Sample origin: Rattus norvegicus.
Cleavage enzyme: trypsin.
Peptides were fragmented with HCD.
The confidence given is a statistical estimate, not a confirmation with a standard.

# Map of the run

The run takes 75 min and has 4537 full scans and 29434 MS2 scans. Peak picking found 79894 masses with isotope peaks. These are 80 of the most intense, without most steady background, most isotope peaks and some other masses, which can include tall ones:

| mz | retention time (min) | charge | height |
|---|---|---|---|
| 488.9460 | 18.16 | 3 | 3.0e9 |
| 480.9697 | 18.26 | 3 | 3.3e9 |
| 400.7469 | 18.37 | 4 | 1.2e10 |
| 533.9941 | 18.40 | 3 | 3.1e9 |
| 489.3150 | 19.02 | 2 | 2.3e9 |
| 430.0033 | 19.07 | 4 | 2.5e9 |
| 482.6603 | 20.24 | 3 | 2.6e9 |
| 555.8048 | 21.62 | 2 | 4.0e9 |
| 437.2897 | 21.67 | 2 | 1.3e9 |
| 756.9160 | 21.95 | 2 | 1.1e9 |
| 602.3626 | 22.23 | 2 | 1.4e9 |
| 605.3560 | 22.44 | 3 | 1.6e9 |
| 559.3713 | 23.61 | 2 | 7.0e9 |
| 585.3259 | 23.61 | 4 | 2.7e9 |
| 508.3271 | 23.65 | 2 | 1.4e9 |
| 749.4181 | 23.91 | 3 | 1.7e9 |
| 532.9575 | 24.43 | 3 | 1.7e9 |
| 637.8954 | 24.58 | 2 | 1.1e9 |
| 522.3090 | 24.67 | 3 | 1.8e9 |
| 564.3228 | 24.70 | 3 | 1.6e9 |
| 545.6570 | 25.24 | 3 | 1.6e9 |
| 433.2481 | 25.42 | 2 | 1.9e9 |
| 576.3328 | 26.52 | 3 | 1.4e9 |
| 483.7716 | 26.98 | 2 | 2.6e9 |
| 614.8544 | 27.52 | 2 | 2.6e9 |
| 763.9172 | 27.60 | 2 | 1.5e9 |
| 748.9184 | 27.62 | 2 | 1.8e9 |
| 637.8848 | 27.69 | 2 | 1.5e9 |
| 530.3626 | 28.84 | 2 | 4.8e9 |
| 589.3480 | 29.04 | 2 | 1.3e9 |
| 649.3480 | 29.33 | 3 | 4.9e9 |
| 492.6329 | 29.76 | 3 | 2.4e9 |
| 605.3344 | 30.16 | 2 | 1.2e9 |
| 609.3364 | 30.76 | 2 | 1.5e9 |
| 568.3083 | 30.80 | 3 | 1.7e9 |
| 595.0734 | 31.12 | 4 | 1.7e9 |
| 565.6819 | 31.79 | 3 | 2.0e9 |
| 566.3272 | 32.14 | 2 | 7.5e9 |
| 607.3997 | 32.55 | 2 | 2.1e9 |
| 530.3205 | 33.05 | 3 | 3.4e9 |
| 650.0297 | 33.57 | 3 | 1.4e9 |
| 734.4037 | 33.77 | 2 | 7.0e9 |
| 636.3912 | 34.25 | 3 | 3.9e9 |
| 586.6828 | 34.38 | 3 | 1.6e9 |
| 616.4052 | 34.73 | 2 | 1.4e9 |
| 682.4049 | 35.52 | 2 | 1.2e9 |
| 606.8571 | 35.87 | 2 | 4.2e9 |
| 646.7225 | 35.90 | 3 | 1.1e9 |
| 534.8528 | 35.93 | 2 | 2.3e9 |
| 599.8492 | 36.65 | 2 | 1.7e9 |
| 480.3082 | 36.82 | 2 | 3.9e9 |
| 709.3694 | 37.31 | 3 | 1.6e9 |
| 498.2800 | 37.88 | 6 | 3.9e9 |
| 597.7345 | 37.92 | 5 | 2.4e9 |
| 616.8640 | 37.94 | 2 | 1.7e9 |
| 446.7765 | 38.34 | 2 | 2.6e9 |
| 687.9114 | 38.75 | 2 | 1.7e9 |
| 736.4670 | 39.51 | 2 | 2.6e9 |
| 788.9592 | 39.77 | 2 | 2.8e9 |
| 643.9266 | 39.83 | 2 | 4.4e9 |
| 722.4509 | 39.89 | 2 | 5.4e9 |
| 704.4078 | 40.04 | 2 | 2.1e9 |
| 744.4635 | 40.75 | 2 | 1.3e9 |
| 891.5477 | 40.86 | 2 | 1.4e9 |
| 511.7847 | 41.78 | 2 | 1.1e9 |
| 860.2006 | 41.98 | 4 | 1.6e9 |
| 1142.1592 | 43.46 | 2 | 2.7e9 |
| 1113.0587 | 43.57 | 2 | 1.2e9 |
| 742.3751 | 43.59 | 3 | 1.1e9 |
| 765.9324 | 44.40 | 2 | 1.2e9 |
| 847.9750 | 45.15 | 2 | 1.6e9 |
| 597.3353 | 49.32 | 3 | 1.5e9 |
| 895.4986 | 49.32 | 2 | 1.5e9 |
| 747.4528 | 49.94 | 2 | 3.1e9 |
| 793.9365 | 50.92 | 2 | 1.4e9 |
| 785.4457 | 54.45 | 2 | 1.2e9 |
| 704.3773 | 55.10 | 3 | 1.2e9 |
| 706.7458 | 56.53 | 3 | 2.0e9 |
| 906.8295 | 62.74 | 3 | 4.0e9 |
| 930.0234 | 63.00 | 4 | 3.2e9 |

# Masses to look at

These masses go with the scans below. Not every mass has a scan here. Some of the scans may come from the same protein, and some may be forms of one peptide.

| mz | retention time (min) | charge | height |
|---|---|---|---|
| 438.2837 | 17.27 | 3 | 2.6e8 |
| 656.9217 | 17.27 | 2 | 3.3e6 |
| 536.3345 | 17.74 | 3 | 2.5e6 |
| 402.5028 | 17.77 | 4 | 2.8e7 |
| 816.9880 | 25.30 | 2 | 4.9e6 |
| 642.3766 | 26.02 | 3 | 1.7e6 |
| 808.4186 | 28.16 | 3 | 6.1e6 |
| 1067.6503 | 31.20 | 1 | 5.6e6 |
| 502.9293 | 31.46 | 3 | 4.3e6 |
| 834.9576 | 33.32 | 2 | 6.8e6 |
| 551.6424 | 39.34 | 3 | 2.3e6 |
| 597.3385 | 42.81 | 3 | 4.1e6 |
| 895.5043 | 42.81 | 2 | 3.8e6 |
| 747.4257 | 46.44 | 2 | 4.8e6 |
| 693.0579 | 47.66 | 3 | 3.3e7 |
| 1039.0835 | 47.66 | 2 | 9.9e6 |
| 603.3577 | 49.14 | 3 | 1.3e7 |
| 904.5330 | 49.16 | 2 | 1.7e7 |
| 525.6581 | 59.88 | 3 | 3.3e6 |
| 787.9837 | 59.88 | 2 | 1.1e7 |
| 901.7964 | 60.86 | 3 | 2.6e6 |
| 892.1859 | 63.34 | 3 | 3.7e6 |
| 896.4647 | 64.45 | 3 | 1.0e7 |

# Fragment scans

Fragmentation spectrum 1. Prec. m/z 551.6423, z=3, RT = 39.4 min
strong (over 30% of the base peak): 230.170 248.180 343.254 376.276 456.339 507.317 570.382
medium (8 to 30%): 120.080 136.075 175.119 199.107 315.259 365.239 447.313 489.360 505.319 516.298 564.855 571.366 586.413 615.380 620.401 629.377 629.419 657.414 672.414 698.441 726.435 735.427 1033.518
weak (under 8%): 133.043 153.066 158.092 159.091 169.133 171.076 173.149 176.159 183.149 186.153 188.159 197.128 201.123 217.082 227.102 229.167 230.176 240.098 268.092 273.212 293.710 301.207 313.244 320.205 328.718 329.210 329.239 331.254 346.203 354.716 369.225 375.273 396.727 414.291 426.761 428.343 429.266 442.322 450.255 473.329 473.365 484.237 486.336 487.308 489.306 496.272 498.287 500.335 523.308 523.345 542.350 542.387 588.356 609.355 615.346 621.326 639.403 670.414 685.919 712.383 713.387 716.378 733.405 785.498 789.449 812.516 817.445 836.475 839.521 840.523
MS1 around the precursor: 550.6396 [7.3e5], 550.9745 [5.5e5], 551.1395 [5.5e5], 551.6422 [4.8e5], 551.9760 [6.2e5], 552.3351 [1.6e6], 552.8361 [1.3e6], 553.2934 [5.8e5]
Fragment ions: 376.28 -> y1 +K(+229.16), 507.32 -> y2 +M, 620.40 -> y3 +L, 735.43 -> y4 +D, 836.48 -> y5 +T, 343.25 -> b1 +(+229.16)-I, 456.34 -> b2 +L, 570.38 -> b3 +N, 657.41 -> b4 +S, 817.45 -> b5 +C(+57.02), 1033.52 -> b7 +TD, 489.31 -> y2-H2O, 639.40 -> b4-H2O, 315.26 -> a1, 428.34 -> a2, 542.39 -> a3, 629.42 -> a4, 789.45 -> a5, 133.04 -> C(cam) immonium, 230.17 -> intact tag
Candidates:
- (+229.16)-ILNSC(+57.02)TDLMK(+229.16), 99%
Source protein: Huntingtin interacting protein 1 related (Hip1r, F1LML7)

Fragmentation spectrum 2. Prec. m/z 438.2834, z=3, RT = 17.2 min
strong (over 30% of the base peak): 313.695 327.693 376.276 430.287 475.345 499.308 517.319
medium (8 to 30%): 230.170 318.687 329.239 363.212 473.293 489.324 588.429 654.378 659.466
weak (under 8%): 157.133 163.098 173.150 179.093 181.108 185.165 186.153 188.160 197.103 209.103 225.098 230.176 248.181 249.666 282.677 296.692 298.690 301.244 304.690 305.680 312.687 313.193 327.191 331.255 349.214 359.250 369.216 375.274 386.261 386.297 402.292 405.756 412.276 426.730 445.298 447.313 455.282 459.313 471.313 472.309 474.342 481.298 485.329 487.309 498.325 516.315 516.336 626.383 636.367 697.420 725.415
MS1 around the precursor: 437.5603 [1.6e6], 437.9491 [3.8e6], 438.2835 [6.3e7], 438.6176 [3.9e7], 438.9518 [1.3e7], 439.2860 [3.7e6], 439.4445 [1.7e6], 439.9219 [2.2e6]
Fragment ions: 376.28 -> y1 +K(+229.16), 475.35 -> y2 +V, 588.43 -> y3 +I, 659.47 -> y4 +A, 329.24 -> b1 +(+229.16)-V, 430.29 -> b2 +T, 517.32 -> b3 +S, 654.38 -> b4 +H, 327.69 -> b4^2+, 725.42 -> b5 +A, 363.21 -> b5^2+, 359.25 -> y1-NH3, 412.28 -> b2-H2O, 499.31 -> b3-H2O, 636.37 -> b4-H2O, 318.69 -> b4-H2O^2+, 301.24 -> a1, 402.29 -> a2, 489.32 -> a3, 626.38 -> a4, 697.42 -> a5, 181.11 -> int HA-CO, 197.10 -> int SH-CO, 209.10 -> int HA, 225.10 -> int SH, 230.17 -> intact tag
Candidates:
- (+229.16)-VTSHAIVK(+229.16), 99%
Source protein: Neurofilament medium polypeptide (Nefm, P12839)

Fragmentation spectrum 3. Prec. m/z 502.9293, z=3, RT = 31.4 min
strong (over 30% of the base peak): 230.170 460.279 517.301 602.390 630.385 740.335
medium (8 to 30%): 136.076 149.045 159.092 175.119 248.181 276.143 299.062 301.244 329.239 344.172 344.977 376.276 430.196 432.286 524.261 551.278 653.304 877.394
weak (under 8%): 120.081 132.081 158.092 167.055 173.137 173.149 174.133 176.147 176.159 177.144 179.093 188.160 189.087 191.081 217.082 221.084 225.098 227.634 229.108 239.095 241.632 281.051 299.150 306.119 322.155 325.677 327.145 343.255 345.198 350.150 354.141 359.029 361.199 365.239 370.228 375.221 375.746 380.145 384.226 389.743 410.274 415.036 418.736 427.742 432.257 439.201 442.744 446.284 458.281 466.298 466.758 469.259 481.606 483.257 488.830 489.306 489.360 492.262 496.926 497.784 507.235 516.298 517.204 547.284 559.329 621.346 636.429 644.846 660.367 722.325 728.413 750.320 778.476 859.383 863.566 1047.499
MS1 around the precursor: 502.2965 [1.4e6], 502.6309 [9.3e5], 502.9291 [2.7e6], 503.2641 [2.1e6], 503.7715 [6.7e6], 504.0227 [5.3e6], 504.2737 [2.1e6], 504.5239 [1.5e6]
Fragment ions: 175.12 -> y1 +R, 361.20 -> y2 +W, 524.26 -> y3 +Y, 653.30 -> y4 +E, 740.34 -> y5 +S, 877.39 -> y6 +H, 439.20 -> y6^2+, 1047.50 -> y8 +GI, 329.24 -> b1 +(+229.16)-V, 460.28 -> b2 +M, 517.30 -> b3 +G, 630.39 -> b4 +I, 384.23 -> b5^2+ +H, 427.74 -> b6^2+ +S, 492.26 -> b7^2+ +E, 158.09 -> y1-NH3, 344.17 -> y2-NH3, 507.24 -> y3-NH3, 722.33 -> y5-H2O, 859.38 -> y6-H2O, 430.20 -> y6-H2O^2+, 375.22 -> b5-H2O^2+, 418.74 -> b6-H2O^2+, 483.26 -> b7-H2O^2+, 301.24 -> a1, 432.29 -> a2, 489.31 -> a3, 602.39 -> a4, 496.93 -> parent-H2O^3+, 189.09 -> int SE-CO, 217.08 -> int SE, 225.10 -> int HS, 322.16 -> int YW-CO, 350.15 -> int YW, 354.14 -> int HSE, 380.15 -> int SEY, 517.20 -> int HSEY, 136.08 -> Y immonium, 159.09 -> W immonium, 230.17 -> intact tag
Candidates:
- (+229.16)-VMGIHSEYWR, 99%
Source protein: Histone deacetylase 4 (Hdac4, Q99P99)

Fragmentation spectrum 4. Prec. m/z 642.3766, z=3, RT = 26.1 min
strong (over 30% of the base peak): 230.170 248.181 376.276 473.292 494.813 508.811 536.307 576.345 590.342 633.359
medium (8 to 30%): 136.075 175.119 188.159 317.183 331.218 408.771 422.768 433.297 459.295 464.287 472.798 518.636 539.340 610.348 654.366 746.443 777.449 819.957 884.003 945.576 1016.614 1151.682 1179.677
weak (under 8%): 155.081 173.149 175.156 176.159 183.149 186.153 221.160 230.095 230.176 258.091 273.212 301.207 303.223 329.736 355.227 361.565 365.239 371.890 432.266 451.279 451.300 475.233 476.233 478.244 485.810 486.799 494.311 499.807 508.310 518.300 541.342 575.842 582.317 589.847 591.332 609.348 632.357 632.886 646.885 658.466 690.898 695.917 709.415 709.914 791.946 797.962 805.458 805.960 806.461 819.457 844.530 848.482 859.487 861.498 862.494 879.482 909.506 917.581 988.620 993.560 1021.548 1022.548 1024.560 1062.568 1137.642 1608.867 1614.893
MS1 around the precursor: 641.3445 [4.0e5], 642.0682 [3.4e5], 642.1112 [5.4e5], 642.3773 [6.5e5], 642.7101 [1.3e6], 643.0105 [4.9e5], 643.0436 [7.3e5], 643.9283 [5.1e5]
Fragment ions: 376.28 -> y1 +K(+229.16), 536.31 -> y2 +C(+57.02), 633.36 -> y3 +P, 317.18 -> y3^2+, 746.44 -> y4 +L, 909.51 -> y5 +Y, 301.21 -> b1 +(+229.16)-A, 658.47 -> b2 +K(+229.16), 329.74 -> b2^2+, 844.53 -> b4 +GE, 422.77 -> b4^2+, 945.58 -> b5 +T, 473.29 -> b5^2+, 1016.61 -> b6 +A, 508.81 -> b6^2+, 1179.68 -> b7 +Y, 590.34 -> b7^2+, 646.89 -> b8^2+ +L, 464.29 -> b5-H2O^2+, 499.81 -> b6-H2O^2+, 273.21 -> a1, 917.58 -> a5, 988.62 -> a6, 1151.68 -> a7, 230.10 -> int PC(+57.02)-CO, 258.09 -> int PC(+57.02), 136.08 -> Y immonium, 230.17 -> intact tag
Candidates:
- (+229.16)-AK(+229.16)GETAYLPC(+57.02)K(+229.16), 99%
Source protein: Coxsackievirus and adenovirus receptor homolog (Cxadr, Q9R066)

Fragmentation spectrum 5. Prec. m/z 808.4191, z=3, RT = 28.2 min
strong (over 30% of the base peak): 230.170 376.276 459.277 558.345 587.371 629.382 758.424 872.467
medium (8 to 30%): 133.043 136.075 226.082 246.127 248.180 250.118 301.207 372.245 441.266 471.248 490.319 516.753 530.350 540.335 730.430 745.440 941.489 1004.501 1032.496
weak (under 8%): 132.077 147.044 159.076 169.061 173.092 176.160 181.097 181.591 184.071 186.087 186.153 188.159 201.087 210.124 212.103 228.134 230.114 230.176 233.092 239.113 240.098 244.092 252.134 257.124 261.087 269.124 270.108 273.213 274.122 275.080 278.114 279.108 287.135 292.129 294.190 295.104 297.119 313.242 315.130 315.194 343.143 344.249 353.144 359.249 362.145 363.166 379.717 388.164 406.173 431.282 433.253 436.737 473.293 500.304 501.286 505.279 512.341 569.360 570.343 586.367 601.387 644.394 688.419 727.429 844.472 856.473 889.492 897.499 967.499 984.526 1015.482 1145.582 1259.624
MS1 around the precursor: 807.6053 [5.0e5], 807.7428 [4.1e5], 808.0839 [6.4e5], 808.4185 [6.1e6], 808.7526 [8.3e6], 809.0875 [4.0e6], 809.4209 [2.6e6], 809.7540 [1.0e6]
Fragment ions: 376.28 -> y1 +K(+229.16), 490.32 -> y2 +N, 587.37 -> y3 +P, 294.19 -> y3^2+, 688.42 -> y4 +T, 745.44 -> y5 +G, 501.29 -> y7^2+ +QQ, 301.21 -> b1 +(+229.16)-A, 372.25 -> b2 +A, 459.28 -> b3 +S, 558.35 -> b4 +V, 629.38 -> b5 +A, 758.42 -> b6 +E, 872.47 -> b7 +N, 1032.50 -> b8 +C(+57.02), 1145.58 -> b9 +I, 1259.62 -> b10 +N, 359.25 -> y1-NH3, 473.29 -> y2-NH3, 569.36 -> y3-H2O, 570.34 -> y3-NH3, 727.43 -> y5-H2O, 856.47 -> y6-NH3, 984.53 -> y7-NH3, 441.27 -> b3-H2O, 540.34 -> b4-H2O, 273.21 -> a1, 344.25 -> a2, 431.28 -> a3, 530.35 -> a4, 601.39 -> a5, 730.43 -> a6, 844.47 -> a7, 1004.50 -> a8, 159.08 -> int AS, 173.09 -> int AE-CO, 186.09 -> int QG, 201.09 -> int AE, 212.10 -> int PN, 226.08 -> int EN-H2O, 228.13 -> int IN, 244.09 -> int EN, 246.13 -> int C(+57.02)I-CO, 250.12 -> int NY-CO, 257.12 -> int QQ, 269.12 -> int QGT-H2O, 274.12 -> int C(+57.02)I, 275.08 -> int NC(+57.02), 278.11 -> int NY, 287.14 -> int QGT, 292.13 -> int YQ, 297.12 -> int AEN-H2O, 315.13 -> int AEN, 388.16 -> int NC(+57.02)I, 406.17 -> int NYQ, 133.04 -> C(cam) immonium, 136.08 -> Y immonium, 230.17 -> intact tag
Candidates:
- (+229.16)-AASVAENC(+57.02)INYQQGTPNK(+229.16), 99%
Source protein: Latexin (Lxn, Q64361)

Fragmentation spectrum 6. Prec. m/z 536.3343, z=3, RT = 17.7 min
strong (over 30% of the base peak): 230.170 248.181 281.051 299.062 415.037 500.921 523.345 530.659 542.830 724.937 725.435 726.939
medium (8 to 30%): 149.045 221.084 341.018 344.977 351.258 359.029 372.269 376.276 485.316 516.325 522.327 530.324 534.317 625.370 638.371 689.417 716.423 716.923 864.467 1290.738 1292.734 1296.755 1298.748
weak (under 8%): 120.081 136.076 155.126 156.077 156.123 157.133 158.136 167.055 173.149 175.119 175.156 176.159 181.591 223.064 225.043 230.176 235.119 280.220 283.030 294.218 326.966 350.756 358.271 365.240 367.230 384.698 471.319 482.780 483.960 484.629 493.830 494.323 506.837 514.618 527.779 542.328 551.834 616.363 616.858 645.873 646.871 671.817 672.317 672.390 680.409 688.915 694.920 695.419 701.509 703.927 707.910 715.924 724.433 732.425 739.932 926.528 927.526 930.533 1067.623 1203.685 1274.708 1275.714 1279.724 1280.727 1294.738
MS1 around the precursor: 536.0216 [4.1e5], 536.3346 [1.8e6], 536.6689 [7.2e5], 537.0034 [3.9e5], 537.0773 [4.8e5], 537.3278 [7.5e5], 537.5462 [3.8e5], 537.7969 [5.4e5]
Fragment ions: 376.28 -> y1 +K(+229.16), 523.35 -> y2 +F, 638.37 -> y3 +D, 864.47 -> y5 +PE, 294.22 -> b1^2+ +(+229.16)-K(+229.16), 372.27 -> b2^2+ +R, 485.32 -> b4^2+ +PE, 542.83 -> b5^2+ +D, 616.36 -> b6^2+ +F, 1067.62 -> b5-NH3, 534.32 -> b5-NH3^2+, 530.66 -> parent-NH3^3+, 120.08 -> F immonium, 230.17 -> intact tag
Candidates:
- (+229.16)-K(+229.16)RPEDFK(+229.16), 95%
Source protein: 3-phosphoinositide-dependent protein kinase 1 (Pdpk1, O55173)

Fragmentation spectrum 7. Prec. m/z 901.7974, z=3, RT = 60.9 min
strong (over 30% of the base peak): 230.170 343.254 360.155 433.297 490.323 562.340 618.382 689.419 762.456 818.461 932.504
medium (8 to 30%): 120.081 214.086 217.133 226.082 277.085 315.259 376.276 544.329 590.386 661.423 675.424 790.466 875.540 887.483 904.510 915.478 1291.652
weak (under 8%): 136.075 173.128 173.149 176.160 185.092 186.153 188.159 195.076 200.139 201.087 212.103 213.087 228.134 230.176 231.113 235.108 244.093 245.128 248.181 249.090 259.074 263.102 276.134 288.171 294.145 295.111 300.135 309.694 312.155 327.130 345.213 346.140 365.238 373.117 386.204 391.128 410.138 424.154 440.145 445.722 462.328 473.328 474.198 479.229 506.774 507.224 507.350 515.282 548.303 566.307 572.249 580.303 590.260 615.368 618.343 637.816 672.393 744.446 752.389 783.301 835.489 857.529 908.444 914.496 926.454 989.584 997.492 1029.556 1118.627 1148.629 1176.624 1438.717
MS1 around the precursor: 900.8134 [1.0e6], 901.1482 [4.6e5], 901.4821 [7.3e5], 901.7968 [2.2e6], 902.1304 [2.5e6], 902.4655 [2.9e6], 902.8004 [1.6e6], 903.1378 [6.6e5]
Fragment ions: 376.28 -> y1 +K(+229.16), 433.30 -> y2 +G, 562.34 -> y3 +E, 675.42 -> y4 +L, 762.46 -> y5 +S, 875.54 -> y6 +I, 989.58 -> y7 +N, 1118.63 -> y8 +E, 343.25 -> b1 +(+229.16)-I, 490.32 -> b2 +F, 618.38 -> b3 +Q, 689.42 -> b4 +A, 818.46 -> b5 +E, 932.50 -> b6 +N, 1029.56 -> b7 +P, 1176.62 -> b8 +F, 1291.65 -> b9 +D, 1438.72 -> b10 +F, 544.33 -> y3-H2O, 744.45 -> y5-H2O, 857.53 -> y6-H2O, 672.39 -> b4-NH3, 914.50 -> b6-H2O, 915.48 -> b6-NH3, 315.26 -> a1, 462.33 -> a2, 590.39 -> a3, 661.42 -> a4, 790.47 -> a5, 904.51 -> a6, 1148.63 -> a8, 200.14 -> int NI-CO, 201.09 -> int AE, 212.10 -> int NP, 217.13 -> int PF-CO, 226.08 -> int EN-H2O, 228.13 -> int NI, 235.11 -> int FD-CO, 244.09 -> int EN, 245.13 -> int PF, 249.09 -> int M(+15.99)E-CO, 259.07 -> int M(+15.99)E-H2O, 263.10 -> int FD, 276.13 -> int FQ, 277.09 -> int M(+15.99)E, 295.11 -> int FM(+15.99), 360.16 -> int PFD, 373.12 -> int M(+15.99)EN-H2O, 391.13 -> int M(+15.99)EN, 410.14 -> int DFM(+15.99), 424.15 -> int FM(+15.99)E, 474.20 -> int NPFD, 507.22 -> int PFDF, 783.30 -> int PFDFM(+15.99)E, 120.08 -> F immonium, 230.17 -> intact tag
Candidates:
- (+229.16)-IFQAENPFDFM(+15.99)ENISLEGK(+229.16), 99%
Source protein: ribonucleoside-diphosphate reductase (Rrm2b, D4ADQ1)

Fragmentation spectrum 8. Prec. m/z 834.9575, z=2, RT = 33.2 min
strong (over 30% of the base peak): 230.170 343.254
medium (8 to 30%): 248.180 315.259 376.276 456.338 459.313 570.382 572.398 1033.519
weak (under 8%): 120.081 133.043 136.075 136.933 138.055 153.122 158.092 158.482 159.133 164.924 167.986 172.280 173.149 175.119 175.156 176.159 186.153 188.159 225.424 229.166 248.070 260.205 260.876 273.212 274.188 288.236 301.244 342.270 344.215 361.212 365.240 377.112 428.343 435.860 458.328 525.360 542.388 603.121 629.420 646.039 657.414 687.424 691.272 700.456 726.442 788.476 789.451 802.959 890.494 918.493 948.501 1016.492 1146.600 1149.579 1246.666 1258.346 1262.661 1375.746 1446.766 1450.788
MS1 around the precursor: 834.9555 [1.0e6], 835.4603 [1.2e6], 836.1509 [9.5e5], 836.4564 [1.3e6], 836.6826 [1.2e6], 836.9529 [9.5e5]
Relative to scan 1, this peptide measures about 16.00 Da heavier. Recurring here: that scan's b1, b2, b3, b4, b7 and y1.
Fragment ions: 376.28 -> y1 +K(+229.16), 343.25 -> b1 +(+229.16)-I, 456.34 -> b2 +L, 570.38 -> b3 +N, 657.41 -> b4 +S, 918.49 -> b6 +C(+57.02)T, 1033.52 -> b7 +D, 1146.60 -> b8 +L, 459.31 -> y2-CH4SO, 572.40 -> y3-CH4SO, 687.42 -> y4-CH4SO, 788.48 -> y5-CH4SO, 948.50 -> y6-CH4SO, 1149.58 -> y8-CH4SO, 1262.66 -> y9-CH4SO, 1016.49 -> b7-NH3, 315.26 -> a1, 428.34 -> a2, 542.39 -> a3, 629.42 -> a4, 890.49 -> a6, 802.96 -> parent-CH4SO^2+, 377.11 -> int C(+57.02)TD, 133.04 -> C(cam) immonium, 230.17 -> intact tag
Candidates:
- (+229.16)-ILNSC(+57.02)TDLM(+15.99)K(+229.16), 99%
Source protein: Huntingtin interacting protein 1 related (Hip1r, F1LML7)

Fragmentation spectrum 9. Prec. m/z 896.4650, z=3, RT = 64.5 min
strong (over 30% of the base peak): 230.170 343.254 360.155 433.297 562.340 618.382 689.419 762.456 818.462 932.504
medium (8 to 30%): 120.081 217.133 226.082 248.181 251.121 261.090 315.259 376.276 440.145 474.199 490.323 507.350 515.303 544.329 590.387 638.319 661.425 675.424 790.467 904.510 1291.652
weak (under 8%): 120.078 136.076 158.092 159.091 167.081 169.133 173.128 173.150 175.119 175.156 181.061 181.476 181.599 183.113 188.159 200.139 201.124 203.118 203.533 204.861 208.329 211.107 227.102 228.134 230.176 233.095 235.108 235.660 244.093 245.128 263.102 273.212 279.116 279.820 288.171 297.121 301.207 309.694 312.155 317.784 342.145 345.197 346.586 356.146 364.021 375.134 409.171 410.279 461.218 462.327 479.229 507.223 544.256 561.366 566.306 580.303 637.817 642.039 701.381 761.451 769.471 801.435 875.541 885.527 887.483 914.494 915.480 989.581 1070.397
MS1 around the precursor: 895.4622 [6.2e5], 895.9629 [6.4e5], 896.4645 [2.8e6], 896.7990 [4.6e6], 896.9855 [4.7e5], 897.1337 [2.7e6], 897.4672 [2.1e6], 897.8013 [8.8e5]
Compared with scan 7, this peptide measures about 16.00 Da lighter. Recurring here: that scan's b9, y1, y2, y3, y4, y5, y6 and y7.
Fragment ions: 376.28 -> y1 +K(+229.16), 433.30 -> y2 +G, 562.34 -> y3 +E, 675.42 -> y4 +L, 762.46 -> y5 +S, 875.54 -> y6 +I, 989.58 -> y7 +N, 343.25 -> b1 +(+229.16)-I, 490.32 -> b2 +F, 618.38 -> b3 +Q, 689.42 -> b4 +A, 818.46 -> b5 +E, 932.50 -> b6 +N, 1291.65 -> b9 +PFD, 544.33 -> y3-H2O, 801.44 -> b5-NH3, 914.49 -> b6-H2O, 915.48 -> b6-NH3, 315.26 -> a1, 462.33 -> a2, 590.39 -> a3, 661.43 -> a4, 790.47 -> a5, 904.51 -> a6, 173.13 -> int IS-CO, 183.11 -> int IS-H2O, 200.14 -> int NI-CO, 201.12 -> int IS, 217.13 -> int PF-CO, 226.08 -> int EN-H2O, 228.13 -> int NI, 233.10 -> int ME-CO, 235.11 -> int FD-CO, 244.09 -> int EN, 245.13 -> int PF, 251.12 -> int FM-CO, 261.09 -> int ME, 263.10 -> int FD, 279.12 -> int FM, 360.16 -> int PFD, 375.13 -> int MEN, 474.20 -> int NPFD, 507.22 -> int PFDF, 120.08 -> F immonium, 230.17 -> intact tag
Candidates:
- (+229.16)-IFQAENPFDFMENISLEGK(+229.16), 99%
Source protein: ribonucleoside-diphosphate reductase (Rrm2b, D4ADQ1)

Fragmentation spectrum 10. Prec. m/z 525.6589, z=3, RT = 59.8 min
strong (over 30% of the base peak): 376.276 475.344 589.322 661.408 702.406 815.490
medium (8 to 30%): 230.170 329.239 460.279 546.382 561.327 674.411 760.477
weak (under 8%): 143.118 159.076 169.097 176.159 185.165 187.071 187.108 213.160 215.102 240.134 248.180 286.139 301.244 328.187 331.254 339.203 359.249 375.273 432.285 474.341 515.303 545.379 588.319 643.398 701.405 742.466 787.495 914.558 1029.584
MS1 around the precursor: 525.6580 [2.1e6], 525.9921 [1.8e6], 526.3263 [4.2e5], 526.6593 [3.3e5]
Fragment ions: 376.28 -> y1 +K(+229.16), 475.34 -> y2 +V, 546.38 -> y3 +A, 661.41 -> y4 +D, 760.48 -> y5 +V, 329.24 -> b1 +(+229.16)-V, 460.28 -> b2 +M, 589.32 -> b3 +E, 702.41 -> b4 +I, 815.49 -> b5 +I, 914.56 -> b6 +V, 1029.58 -> b7 +D, 359.25 -> y1-NH3, 643.40 -> y4-H2O, 742.47 -> y5-H2O, 301.24 -> a1, 432.29 -> a2, 561.33 -> a3, 674.41 -> a4, 787.50 -> a5, 159.08 -> int DA-CO, 185.17 -> int IV-CO, 187.07 -> int DA, 187.11 -> int VD-CO, 213.16 -> int IV, 215.10 -> int VD, 286.14 -> int VDA, 328.19 -> int IVD, 230.17 -> intact tag
Candidates:
- (+229.16)-VMEIIVDAVK(+229.16), 99%
Source protein: ribonucleoside-diphosphate reductase (Rrm2b, D4ADQ1)

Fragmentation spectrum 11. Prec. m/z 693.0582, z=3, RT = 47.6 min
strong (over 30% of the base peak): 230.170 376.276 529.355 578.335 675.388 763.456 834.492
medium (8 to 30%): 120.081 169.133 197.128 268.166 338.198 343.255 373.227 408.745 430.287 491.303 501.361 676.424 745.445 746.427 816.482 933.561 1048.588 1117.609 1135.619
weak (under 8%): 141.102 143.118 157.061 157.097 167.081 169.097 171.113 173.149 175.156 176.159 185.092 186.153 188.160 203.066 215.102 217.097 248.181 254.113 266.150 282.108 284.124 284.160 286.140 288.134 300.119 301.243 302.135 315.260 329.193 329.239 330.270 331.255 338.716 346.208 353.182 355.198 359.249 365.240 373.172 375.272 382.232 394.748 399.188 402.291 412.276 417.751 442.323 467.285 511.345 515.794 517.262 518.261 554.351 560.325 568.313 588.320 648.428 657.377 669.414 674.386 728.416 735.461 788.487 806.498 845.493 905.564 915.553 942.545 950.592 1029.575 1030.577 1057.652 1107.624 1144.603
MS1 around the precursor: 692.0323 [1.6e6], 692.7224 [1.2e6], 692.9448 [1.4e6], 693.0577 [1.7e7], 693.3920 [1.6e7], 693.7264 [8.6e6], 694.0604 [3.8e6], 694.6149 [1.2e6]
Fragment ions: 376.28 -> y1 +K(+229.16), 491.30 -> y2 +D, 578.34 -> y3 +S, 675.39 -> y4 +P, 338.20 -> y4^2+, 746.43 -> y5 +A, 845.49 -> y6 +V, 942.55 -> y7 +P, 1029.58 -> y8 +S, 1144.60 -> y9 +D, 343.26 -> b1 +(+229.16)-L, 430.29 -> b2 +S, 529.36 -> b3 +V, 676.42 -> b4 +F, 763.46 -> b5 +S, 834.49 -> b6 +A, 933.56 -> b7 +V, 1048.59 -> b8 +D, 1135.62 -> b9 +S, 359.25 -> y1-NH3, 560.33 -> y3-H2O, 657.38 -> y4-H2O, 329.19 -> y4-H2O^2+, 728.42 -> y5-H2O, 412.28 -> b2-H2O, 511.35 -> b3-H2O, 745.45 -> b5-H2O, 816.48 -> b6-H2O, 915.55 -> b7-H2O, 1030.58 -> b8-H2O, 1117.61 -> b9-H2O, 315.26 -> a1, 402.29 -> a2, 501.36 -> a3, 648.43 -> a4, 735.46 -> a5, 806.50 -> a6, 905.56 -> a7, 1107.62 -> a9, 141.10 -> int AP-CO, 143.12 -> int AV-CO, 157.10 -> int SP-CO, 167.08 -> int SP-H2O, 169.10 -> int AP, 169.13 -> int PV-CO, 171.11 -> int AV, 185.09 -> int SP, 197.13 -> int PV, 203.07 -> int DS, 215.10 -> int VD, 266.15 -> int SPV-H2O, 268.17 -> int PVA, 282.11 -> int DSP-H2O, 284.12 -> int VDS-H2O, 284.16 -> int SPV, 286.14 -> int AVD, 300.12 -> int DSP, 302.14 -> int VDS, 355.20 -> int SPVA, 373.17 -> int SAVD, 399.19 -> int VDSP, 120.08 -> F immonium, 230.17 -> intact tag
Candidates:
- (+229.16)-LSVFSAVDSPVAPSDK(+229.16), 99%
Source protein: Presequence protease, mitochondrial (Pitrm1, A0A0G2K6D5)

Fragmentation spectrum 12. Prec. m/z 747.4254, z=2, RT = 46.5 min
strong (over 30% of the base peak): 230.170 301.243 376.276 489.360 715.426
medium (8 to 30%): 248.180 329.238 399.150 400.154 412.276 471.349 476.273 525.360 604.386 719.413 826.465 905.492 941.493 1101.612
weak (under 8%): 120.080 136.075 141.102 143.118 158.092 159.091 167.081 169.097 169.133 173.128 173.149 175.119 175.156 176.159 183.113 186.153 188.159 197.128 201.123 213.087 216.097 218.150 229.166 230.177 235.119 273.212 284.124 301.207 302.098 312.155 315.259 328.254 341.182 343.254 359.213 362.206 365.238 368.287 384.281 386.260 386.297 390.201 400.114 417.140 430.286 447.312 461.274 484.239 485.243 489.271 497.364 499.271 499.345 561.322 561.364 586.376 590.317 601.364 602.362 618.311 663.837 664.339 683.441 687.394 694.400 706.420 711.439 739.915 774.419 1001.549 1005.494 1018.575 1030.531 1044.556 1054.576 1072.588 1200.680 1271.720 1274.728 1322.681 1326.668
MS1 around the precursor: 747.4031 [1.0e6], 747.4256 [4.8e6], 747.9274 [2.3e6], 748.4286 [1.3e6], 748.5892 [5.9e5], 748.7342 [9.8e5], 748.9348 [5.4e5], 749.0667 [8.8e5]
Fragment ions: 376.28 -> y1 +K(+229.16), 489.36 -> y2 +L, 604.39 -> y3 +D, 719.41 -> y4 +D, 905.49 -> y5 +W, 1018.58 -> y6 +I, 329.24 -> b1 +(+229.16)-V, 476.27 -> b2 +M(+15.99), 1005.49 -> b6, 471.35 -> y2-H2O, 586.38 -> y3-H2O, 1001.55 -> y6-NH3, 1101.61 -> y7-CH4SO, 412.28 -> b2-CH4SO, 525.36 -> b3-CH4SO, 711.44 -> b4-CH4SO, 826.47 -> b5-CH4SO, 941.49 -> b6-CH4SO, 1054.58 -> b7-CH4SO, 301.24 -> a1, 561.36 -> a3, 715.43 -> parent-CH4SO^2+, 417.14 -> int WDD, 159.09 -> W immonium, 230.17 -> intact tag
Candidates:
- (+229.16)-VM(+15.99)IWDDLK(+229.16), 99%
Source protein: WD repeat domain phosphoinositide-interacting protein 3 (Wdr45b, Q2MCP5)

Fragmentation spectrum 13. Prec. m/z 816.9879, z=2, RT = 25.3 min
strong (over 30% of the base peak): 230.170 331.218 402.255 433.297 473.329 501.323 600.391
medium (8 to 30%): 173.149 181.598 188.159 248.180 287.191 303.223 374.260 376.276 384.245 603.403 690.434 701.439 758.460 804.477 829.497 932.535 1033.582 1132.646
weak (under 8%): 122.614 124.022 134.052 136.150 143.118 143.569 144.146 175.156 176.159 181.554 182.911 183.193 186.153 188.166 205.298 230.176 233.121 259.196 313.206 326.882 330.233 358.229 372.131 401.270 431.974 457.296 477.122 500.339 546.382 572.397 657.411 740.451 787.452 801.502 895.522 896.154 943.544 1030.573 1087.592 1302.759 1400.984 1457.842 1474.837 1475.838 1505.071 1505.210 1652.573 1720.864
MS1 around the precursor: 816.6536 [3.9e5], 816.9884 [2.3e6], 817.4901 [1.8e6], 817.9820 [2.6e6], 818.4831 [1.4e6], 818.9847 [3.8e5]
Fragment ions: 376.28 -> y1 +K(+229.16), 433.30 -> y2 +G, 546.38 -> y3 +I, 603.40 -> y4 +G, 690.43 -> y5 +S, 804.48 -> y6 +N, 932.54 -> y8 +GA, 1033.58 -> y9 +T, 1132.65 -> y10 +V, 1302.76 -> y12 +AV, 331.22 -> b1 +(+229.16)-T, 402.26 -> b2 +A, 501.32 -> b3 +V, 600.39 -> b4 +V, 701.44 -> b5 +T, 758.46 -> b6 +G, 829.50 -> b7 +A, 943.54 -> b8 +N, 1030.57 -> b9 +S, 1087.59 -> b10 +G, 787.45 -> y6-NH3, 384.25 -> b2-H2O, 740.45 -> b6-H2O, 303.22 -> a1, 374.26 -> a2, 473.33 -> a3, 572.40 -> a4, 801.50 -> a7, 230.17 -> intact tag
Candidates:
- (+229.16)-TAVVTGANSGIGK(+229.16), 99%
Source protein: Dehydrogenase/reductase 13 (Dhrs13, A0ABK0LED0)

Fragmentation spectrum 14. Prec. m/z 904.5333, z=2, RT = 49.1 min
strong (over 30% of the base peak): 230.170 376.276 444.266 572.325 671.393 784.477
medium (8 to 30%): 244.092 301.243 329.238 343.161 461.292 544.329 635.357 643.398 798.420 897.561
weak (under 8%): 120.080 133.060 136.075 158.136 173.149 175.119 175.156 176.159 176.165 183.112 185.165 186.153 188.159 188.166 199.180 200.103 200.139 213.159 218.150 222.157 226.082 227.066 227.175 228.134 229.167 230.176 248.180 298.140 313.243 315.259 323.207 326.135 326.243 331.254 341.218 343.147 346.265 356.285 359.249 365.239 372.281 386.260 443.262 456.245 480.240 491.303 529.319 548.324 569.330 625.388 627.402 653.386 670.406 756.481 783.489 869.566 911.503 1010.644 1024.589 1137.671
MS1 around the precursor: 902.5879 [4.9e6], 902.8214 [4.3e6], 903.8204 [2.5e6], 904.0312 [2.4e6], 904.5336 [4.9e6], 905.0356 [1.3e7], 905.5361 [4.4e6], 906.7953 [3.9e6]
Fragment ions: 376.28 -> y1 +K(+229.16), 491.30 -> y2 +D, 548.32 -> y3 +G, 635.36 -> y4 +S, 798.42 -> y5 +Y, 911.50 -> y6 +L, 1024.59 -> y7 +I, 1137.67 -> y8 +I, 329.24 -> b1 +(+229.16)-V, 444.27 -> b2 +D, 572.33 -> b3 +Q, 671.39 -> b4 +V, 784.48 -> b5 +I, 897.56 -> b6 +I, 1010.64 -> b7 +L, 359.25 -> y1-NH3, 653.39 -> b4-H2O, 301.24 -> a1, 544.33 -> a3, 643.40 -> a4, 756.48 -> a5, 869.57 -> a6, 185.17 -> int VI-CO, 199.18 -> int II-CO, 200.14 -> int QV-CO, 213.16 -> int VI, 227.18 -> int II, 228.13 -> int QV, 244.09 -> int DQ, 326.24 -> int VII, 341.22 -> int QVI, 343.16 -> int DQV, 456.25 -> int DQVI, 136.08 -> Y immonium, 230.17 -> intact tag
Candidates:
- (+229.16)-VDQVIILYSGDK(+229.16), 99%
Source protein: Coxsackievirus and adenovirus receptor homolog (Cxadr, Q9R066)

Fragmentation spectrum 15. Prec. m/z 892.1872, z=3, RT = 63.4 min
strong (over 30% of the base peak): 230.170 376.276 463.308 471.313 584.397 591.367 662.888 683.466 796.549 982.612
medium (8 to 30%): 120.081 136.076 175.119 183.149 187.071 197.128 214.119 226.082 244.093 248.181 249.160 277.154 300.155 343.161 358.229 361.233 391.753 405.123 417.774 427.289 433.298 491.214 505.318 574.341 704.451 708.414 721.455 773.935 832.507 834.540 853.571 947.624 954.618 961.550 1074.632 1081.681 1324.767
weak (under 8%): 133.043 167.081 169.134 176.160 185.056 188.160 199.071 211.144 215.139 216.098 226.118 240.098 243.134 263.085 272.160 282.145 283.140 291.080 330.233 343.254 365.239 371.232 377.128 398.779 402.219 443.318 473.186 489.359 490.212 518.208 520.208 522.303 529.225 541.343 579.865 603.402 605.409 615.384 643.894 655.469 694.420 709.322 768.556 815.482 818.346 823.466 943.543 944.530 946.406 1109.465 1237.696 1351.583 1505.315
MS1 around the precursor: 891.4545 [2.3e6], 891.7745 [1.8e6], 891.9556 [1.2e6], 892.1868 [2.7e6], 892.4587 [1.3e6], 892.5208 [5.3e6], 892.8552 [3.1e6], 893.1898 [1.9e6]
Fragment ions: 376.28 -> y1 +K(+229.16), 463.31 -> y2 +S, 591.37 -> y3 +Q, 704.45 -> y4 +L, 832.51 -> y5 +Q, 961.55 -> y6 +E, 1074.63 -> y7 +L, 1237.70 -> y8 +Y, 358.23 -> b1 +(+229.16)-Q, 471.31 -> b2 +L, 584.40 -> b3 +L, 683.47 -> b4 +V, 796.55 -> b5 +L, 853.57 -> b6 +G, 982.61 -> b7 +E, 1081.68 -> b8 +V, 1324.77 -> b10 +NE, 574.34 -> y3-NH3, 815.48 -> y5-NH3, 943.54 -> y6-H2O, 944.53 -> y6-NH3, 330.23 -> a1, 443.32 -> a2, 655.47 -> a4, 768.56 -> a5, 954.62 -> a7, 187.07 -> int GE, 214.12 -> int VN, 215.14 -> int EL-CO, 216.10 -> int QS, 226.08 -> int NE-H2O, 243.13 -> int EL, 244.09 -> int NE, 249.16 -> int LY-CO, 277.15 -> int LY, 282.15 -> int LGE-H2O, 300.16 -> int LGE, 343.16 -> int EVN, 136.08 -> Y immonium, 230.17 -> intact tag
Candidates:
- (+229.16)-QLLVLGEVNELYLEQLQSK(+229.16), 99%
Source protein: Hamartin (Tsc1, Q9Z136)

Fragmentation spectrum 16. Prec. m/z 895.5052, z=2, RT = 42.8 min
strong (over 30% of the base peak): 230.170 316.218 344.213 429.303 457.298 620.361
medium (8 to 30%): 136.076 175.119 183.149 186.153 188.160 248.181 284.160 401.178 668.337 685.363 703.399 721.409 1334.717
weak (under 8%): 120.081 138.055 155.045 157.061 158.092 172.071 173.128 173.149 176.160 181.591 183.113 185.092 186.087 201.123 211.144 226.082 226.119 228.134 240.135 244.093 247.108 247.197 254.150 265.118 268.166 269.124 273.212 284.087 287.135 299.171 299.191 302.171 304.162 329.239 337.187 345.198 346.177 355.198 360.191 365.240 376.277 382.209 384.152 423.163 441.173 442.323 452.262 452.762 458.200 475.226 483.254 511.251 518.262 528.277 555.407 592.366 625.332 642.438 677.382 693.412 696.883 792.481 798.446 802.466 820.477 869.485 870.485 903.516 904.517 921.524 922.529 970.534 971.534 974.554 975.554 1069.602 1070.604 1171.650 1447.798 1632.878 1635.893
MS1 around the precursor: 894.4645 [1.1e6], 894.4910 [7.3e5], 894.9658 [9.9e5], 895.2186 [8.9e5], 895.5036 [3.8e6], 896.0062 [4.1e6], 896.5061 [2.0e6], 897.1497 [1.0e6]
Fragment ions: 175.12 -> y1 +R, 304.16 -> y2 +E, 475.23 -> y4 +GN, 685.36 -> y6 +PI, 798.45 -> y7 +L, 869.49 -> y8 +A, 970.53 -> y9 +T, 1069.60 -> y10 +V, 344.21 -> b1 +(+229.16)-N, 457.30 -> b2 +I, 620.36 -> b3 +Y, 721.41 -> b4 +T, 820.48 -> b5 +V, 921.52 -> b6 +T, 158.09 -> y1-NH3, 287.14 -> y2-NH3, 401.18 -> y3-NH3, 458.20 -> y4-NH3, 668.34 -> y6-NH3, 703.40 -> b4-H2O, 802.47 -> b5-H2O, 903.52 -> b6-H2O, 974.55 -> b7-H2O, 316.22 -> a1, 429.30 -> a2, 592.37 -> a3, 693.41 -> a4, 792.48 -> a5, 172.07 -> int GN, 173.13 -> int TV-CO, 183.11 -> int TV-H2O, 183.15 -> int LP-CO, 201.12 -> int TV, 211.14 -> int LP, 226.08 -> int NE-H2O, 244.09 -> int NE, 247.11 -> int YT-H2O, 265.12 -> int YT, 268.17 -> int PIG, 284.16 -> int TVT-H2O, 302.17 -> int TVT, 382.21 -> int PIGN, 511.25 -> int PIGNE, 136.08 -> Y immonium, 230.17 -> intact tag, 870.49 -> y8 13C, 904.52 -> b6-H2O 13C, 922.53 -> b6 13C, 975.55 -> b7-H2O 13C, 1070.60 -> y10 13C
Candidates:
- (+229.16)-NIYTVTALPIGNER, 99%
Source protein: Protein argonaute-1 (Ago1, A0A8I5Y871)

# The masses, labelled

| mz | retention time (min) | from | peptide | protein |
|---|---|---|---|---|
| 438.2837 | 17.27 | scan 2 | (+229.16)-VTSHAIVK(+229.16) | Nefm |
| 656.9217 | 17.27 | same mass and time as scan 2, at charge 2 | (+229.16)-VTSHAIVK(+229.16) | Nefm |
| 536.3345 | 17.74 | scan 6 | (+229.16)-K(+229.16)RPEDFK(+229.16) | Pdpk1 |
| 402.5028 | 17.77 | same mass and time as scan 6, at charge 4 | (+229.16)-K(+229.16)RPEDFK(+229.16) | Pdpk1 |
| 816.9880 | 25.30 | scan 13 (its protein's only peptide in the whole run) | (+229.16)-TAVVTGANSGIGK(+229.16) | Dhrs13 (rests on one peptide) |
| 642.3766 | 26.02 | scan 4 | (+229.16)-AK(+229.16)GETAYLPC(+57.02)K(+229.16) | Cxadr |
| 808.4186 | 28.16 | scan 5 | (+229.16)-AASVAENC(+57.02)INYQQGTPNK(+229.16) | Lxn |
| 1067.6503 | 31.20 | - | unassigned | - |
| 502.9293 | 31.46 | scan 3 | (+229.16)-VMGIHSEYWR | Hdac4 |
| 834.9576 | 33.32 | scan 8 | (+229.16)-ILNSC(+57.02)TDLM(+15.99)K(+229.16) | Hip1r |
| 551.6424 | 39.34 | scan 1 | (+229.16)-ILNSC(+57.02)TDLMK(+229.16) | Hip1r |
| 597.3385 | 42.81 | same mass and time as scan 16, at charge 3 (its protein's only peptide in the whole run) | (+229.16)-NIYTVTALPIGNER | Ago1 (rests on one peptide) |
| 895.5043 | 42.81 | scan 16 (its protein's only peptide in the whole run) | (+229.16)-NIYTVTALPIGNER | Ago1 (rests on one peptide) |
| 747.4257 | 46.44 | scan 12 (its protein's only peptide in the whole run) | (+229.16)-VM(+15.99)IWDDLK(+229.16) | Wdr45b (rests on one peptide) |
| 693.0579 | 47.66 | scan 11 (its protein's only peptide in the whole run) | (+229.16)-LSVFSAVDSPVAPSDK(+229.16) | Pitrm1 (rests on one peptide) |
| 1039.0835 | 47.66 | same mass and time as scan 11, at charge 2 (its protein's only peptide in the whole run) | (+229.16)-LSVFSAVDSPVAPSDK(+229.16) | Pitrm1 (rests on one peptide) |
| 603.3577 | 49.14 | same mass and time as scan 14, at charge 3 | (+229.16)-VDQVIILYSGDK(+229.16) | Cxadr |
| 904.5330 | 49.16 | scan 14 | (+229.16)-VDQVIILYSGDK(+229.16) | Cxadr |
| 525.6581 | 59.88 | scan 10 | (+229.16)-VMEIIVDAVK(+229.16) | Rrm2b |
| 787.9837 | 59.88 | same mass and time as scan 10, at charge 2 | (+229.16)-VMEIIVDAVK(+229.16) | Rrm2b |
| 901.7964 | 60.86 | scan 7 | (+229.16)-IFQAENPFDFM(+15.99)ENISLEGK(+229.16) | Rrm2b |
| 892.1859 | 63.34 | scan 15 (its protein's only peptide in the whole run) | (+229.16)-QLLVLGEVNELYLEQLQSK(+229.16) | Tsc1 (rests on one peptide) |
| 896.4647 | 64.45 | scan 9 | (+229.16)-IFQAENPFDFMENISLEGK(+229.16) | Rrm2b |

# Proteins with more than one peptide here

- Scans 4 and 14: 2 peptides of Coxsackievirus and adenovirus receptor homolog (Cxadr, Q9R066). These scans cover residues 32-42 and 67-78 of its 365 residues.
- Scans 7, 9 and 10: 2 peptides of ribonucleoside-diphosphate reductase (Rrm2b, D4ADQ1). These scans cover residues 251-260 and 302-320 of its 351 residues.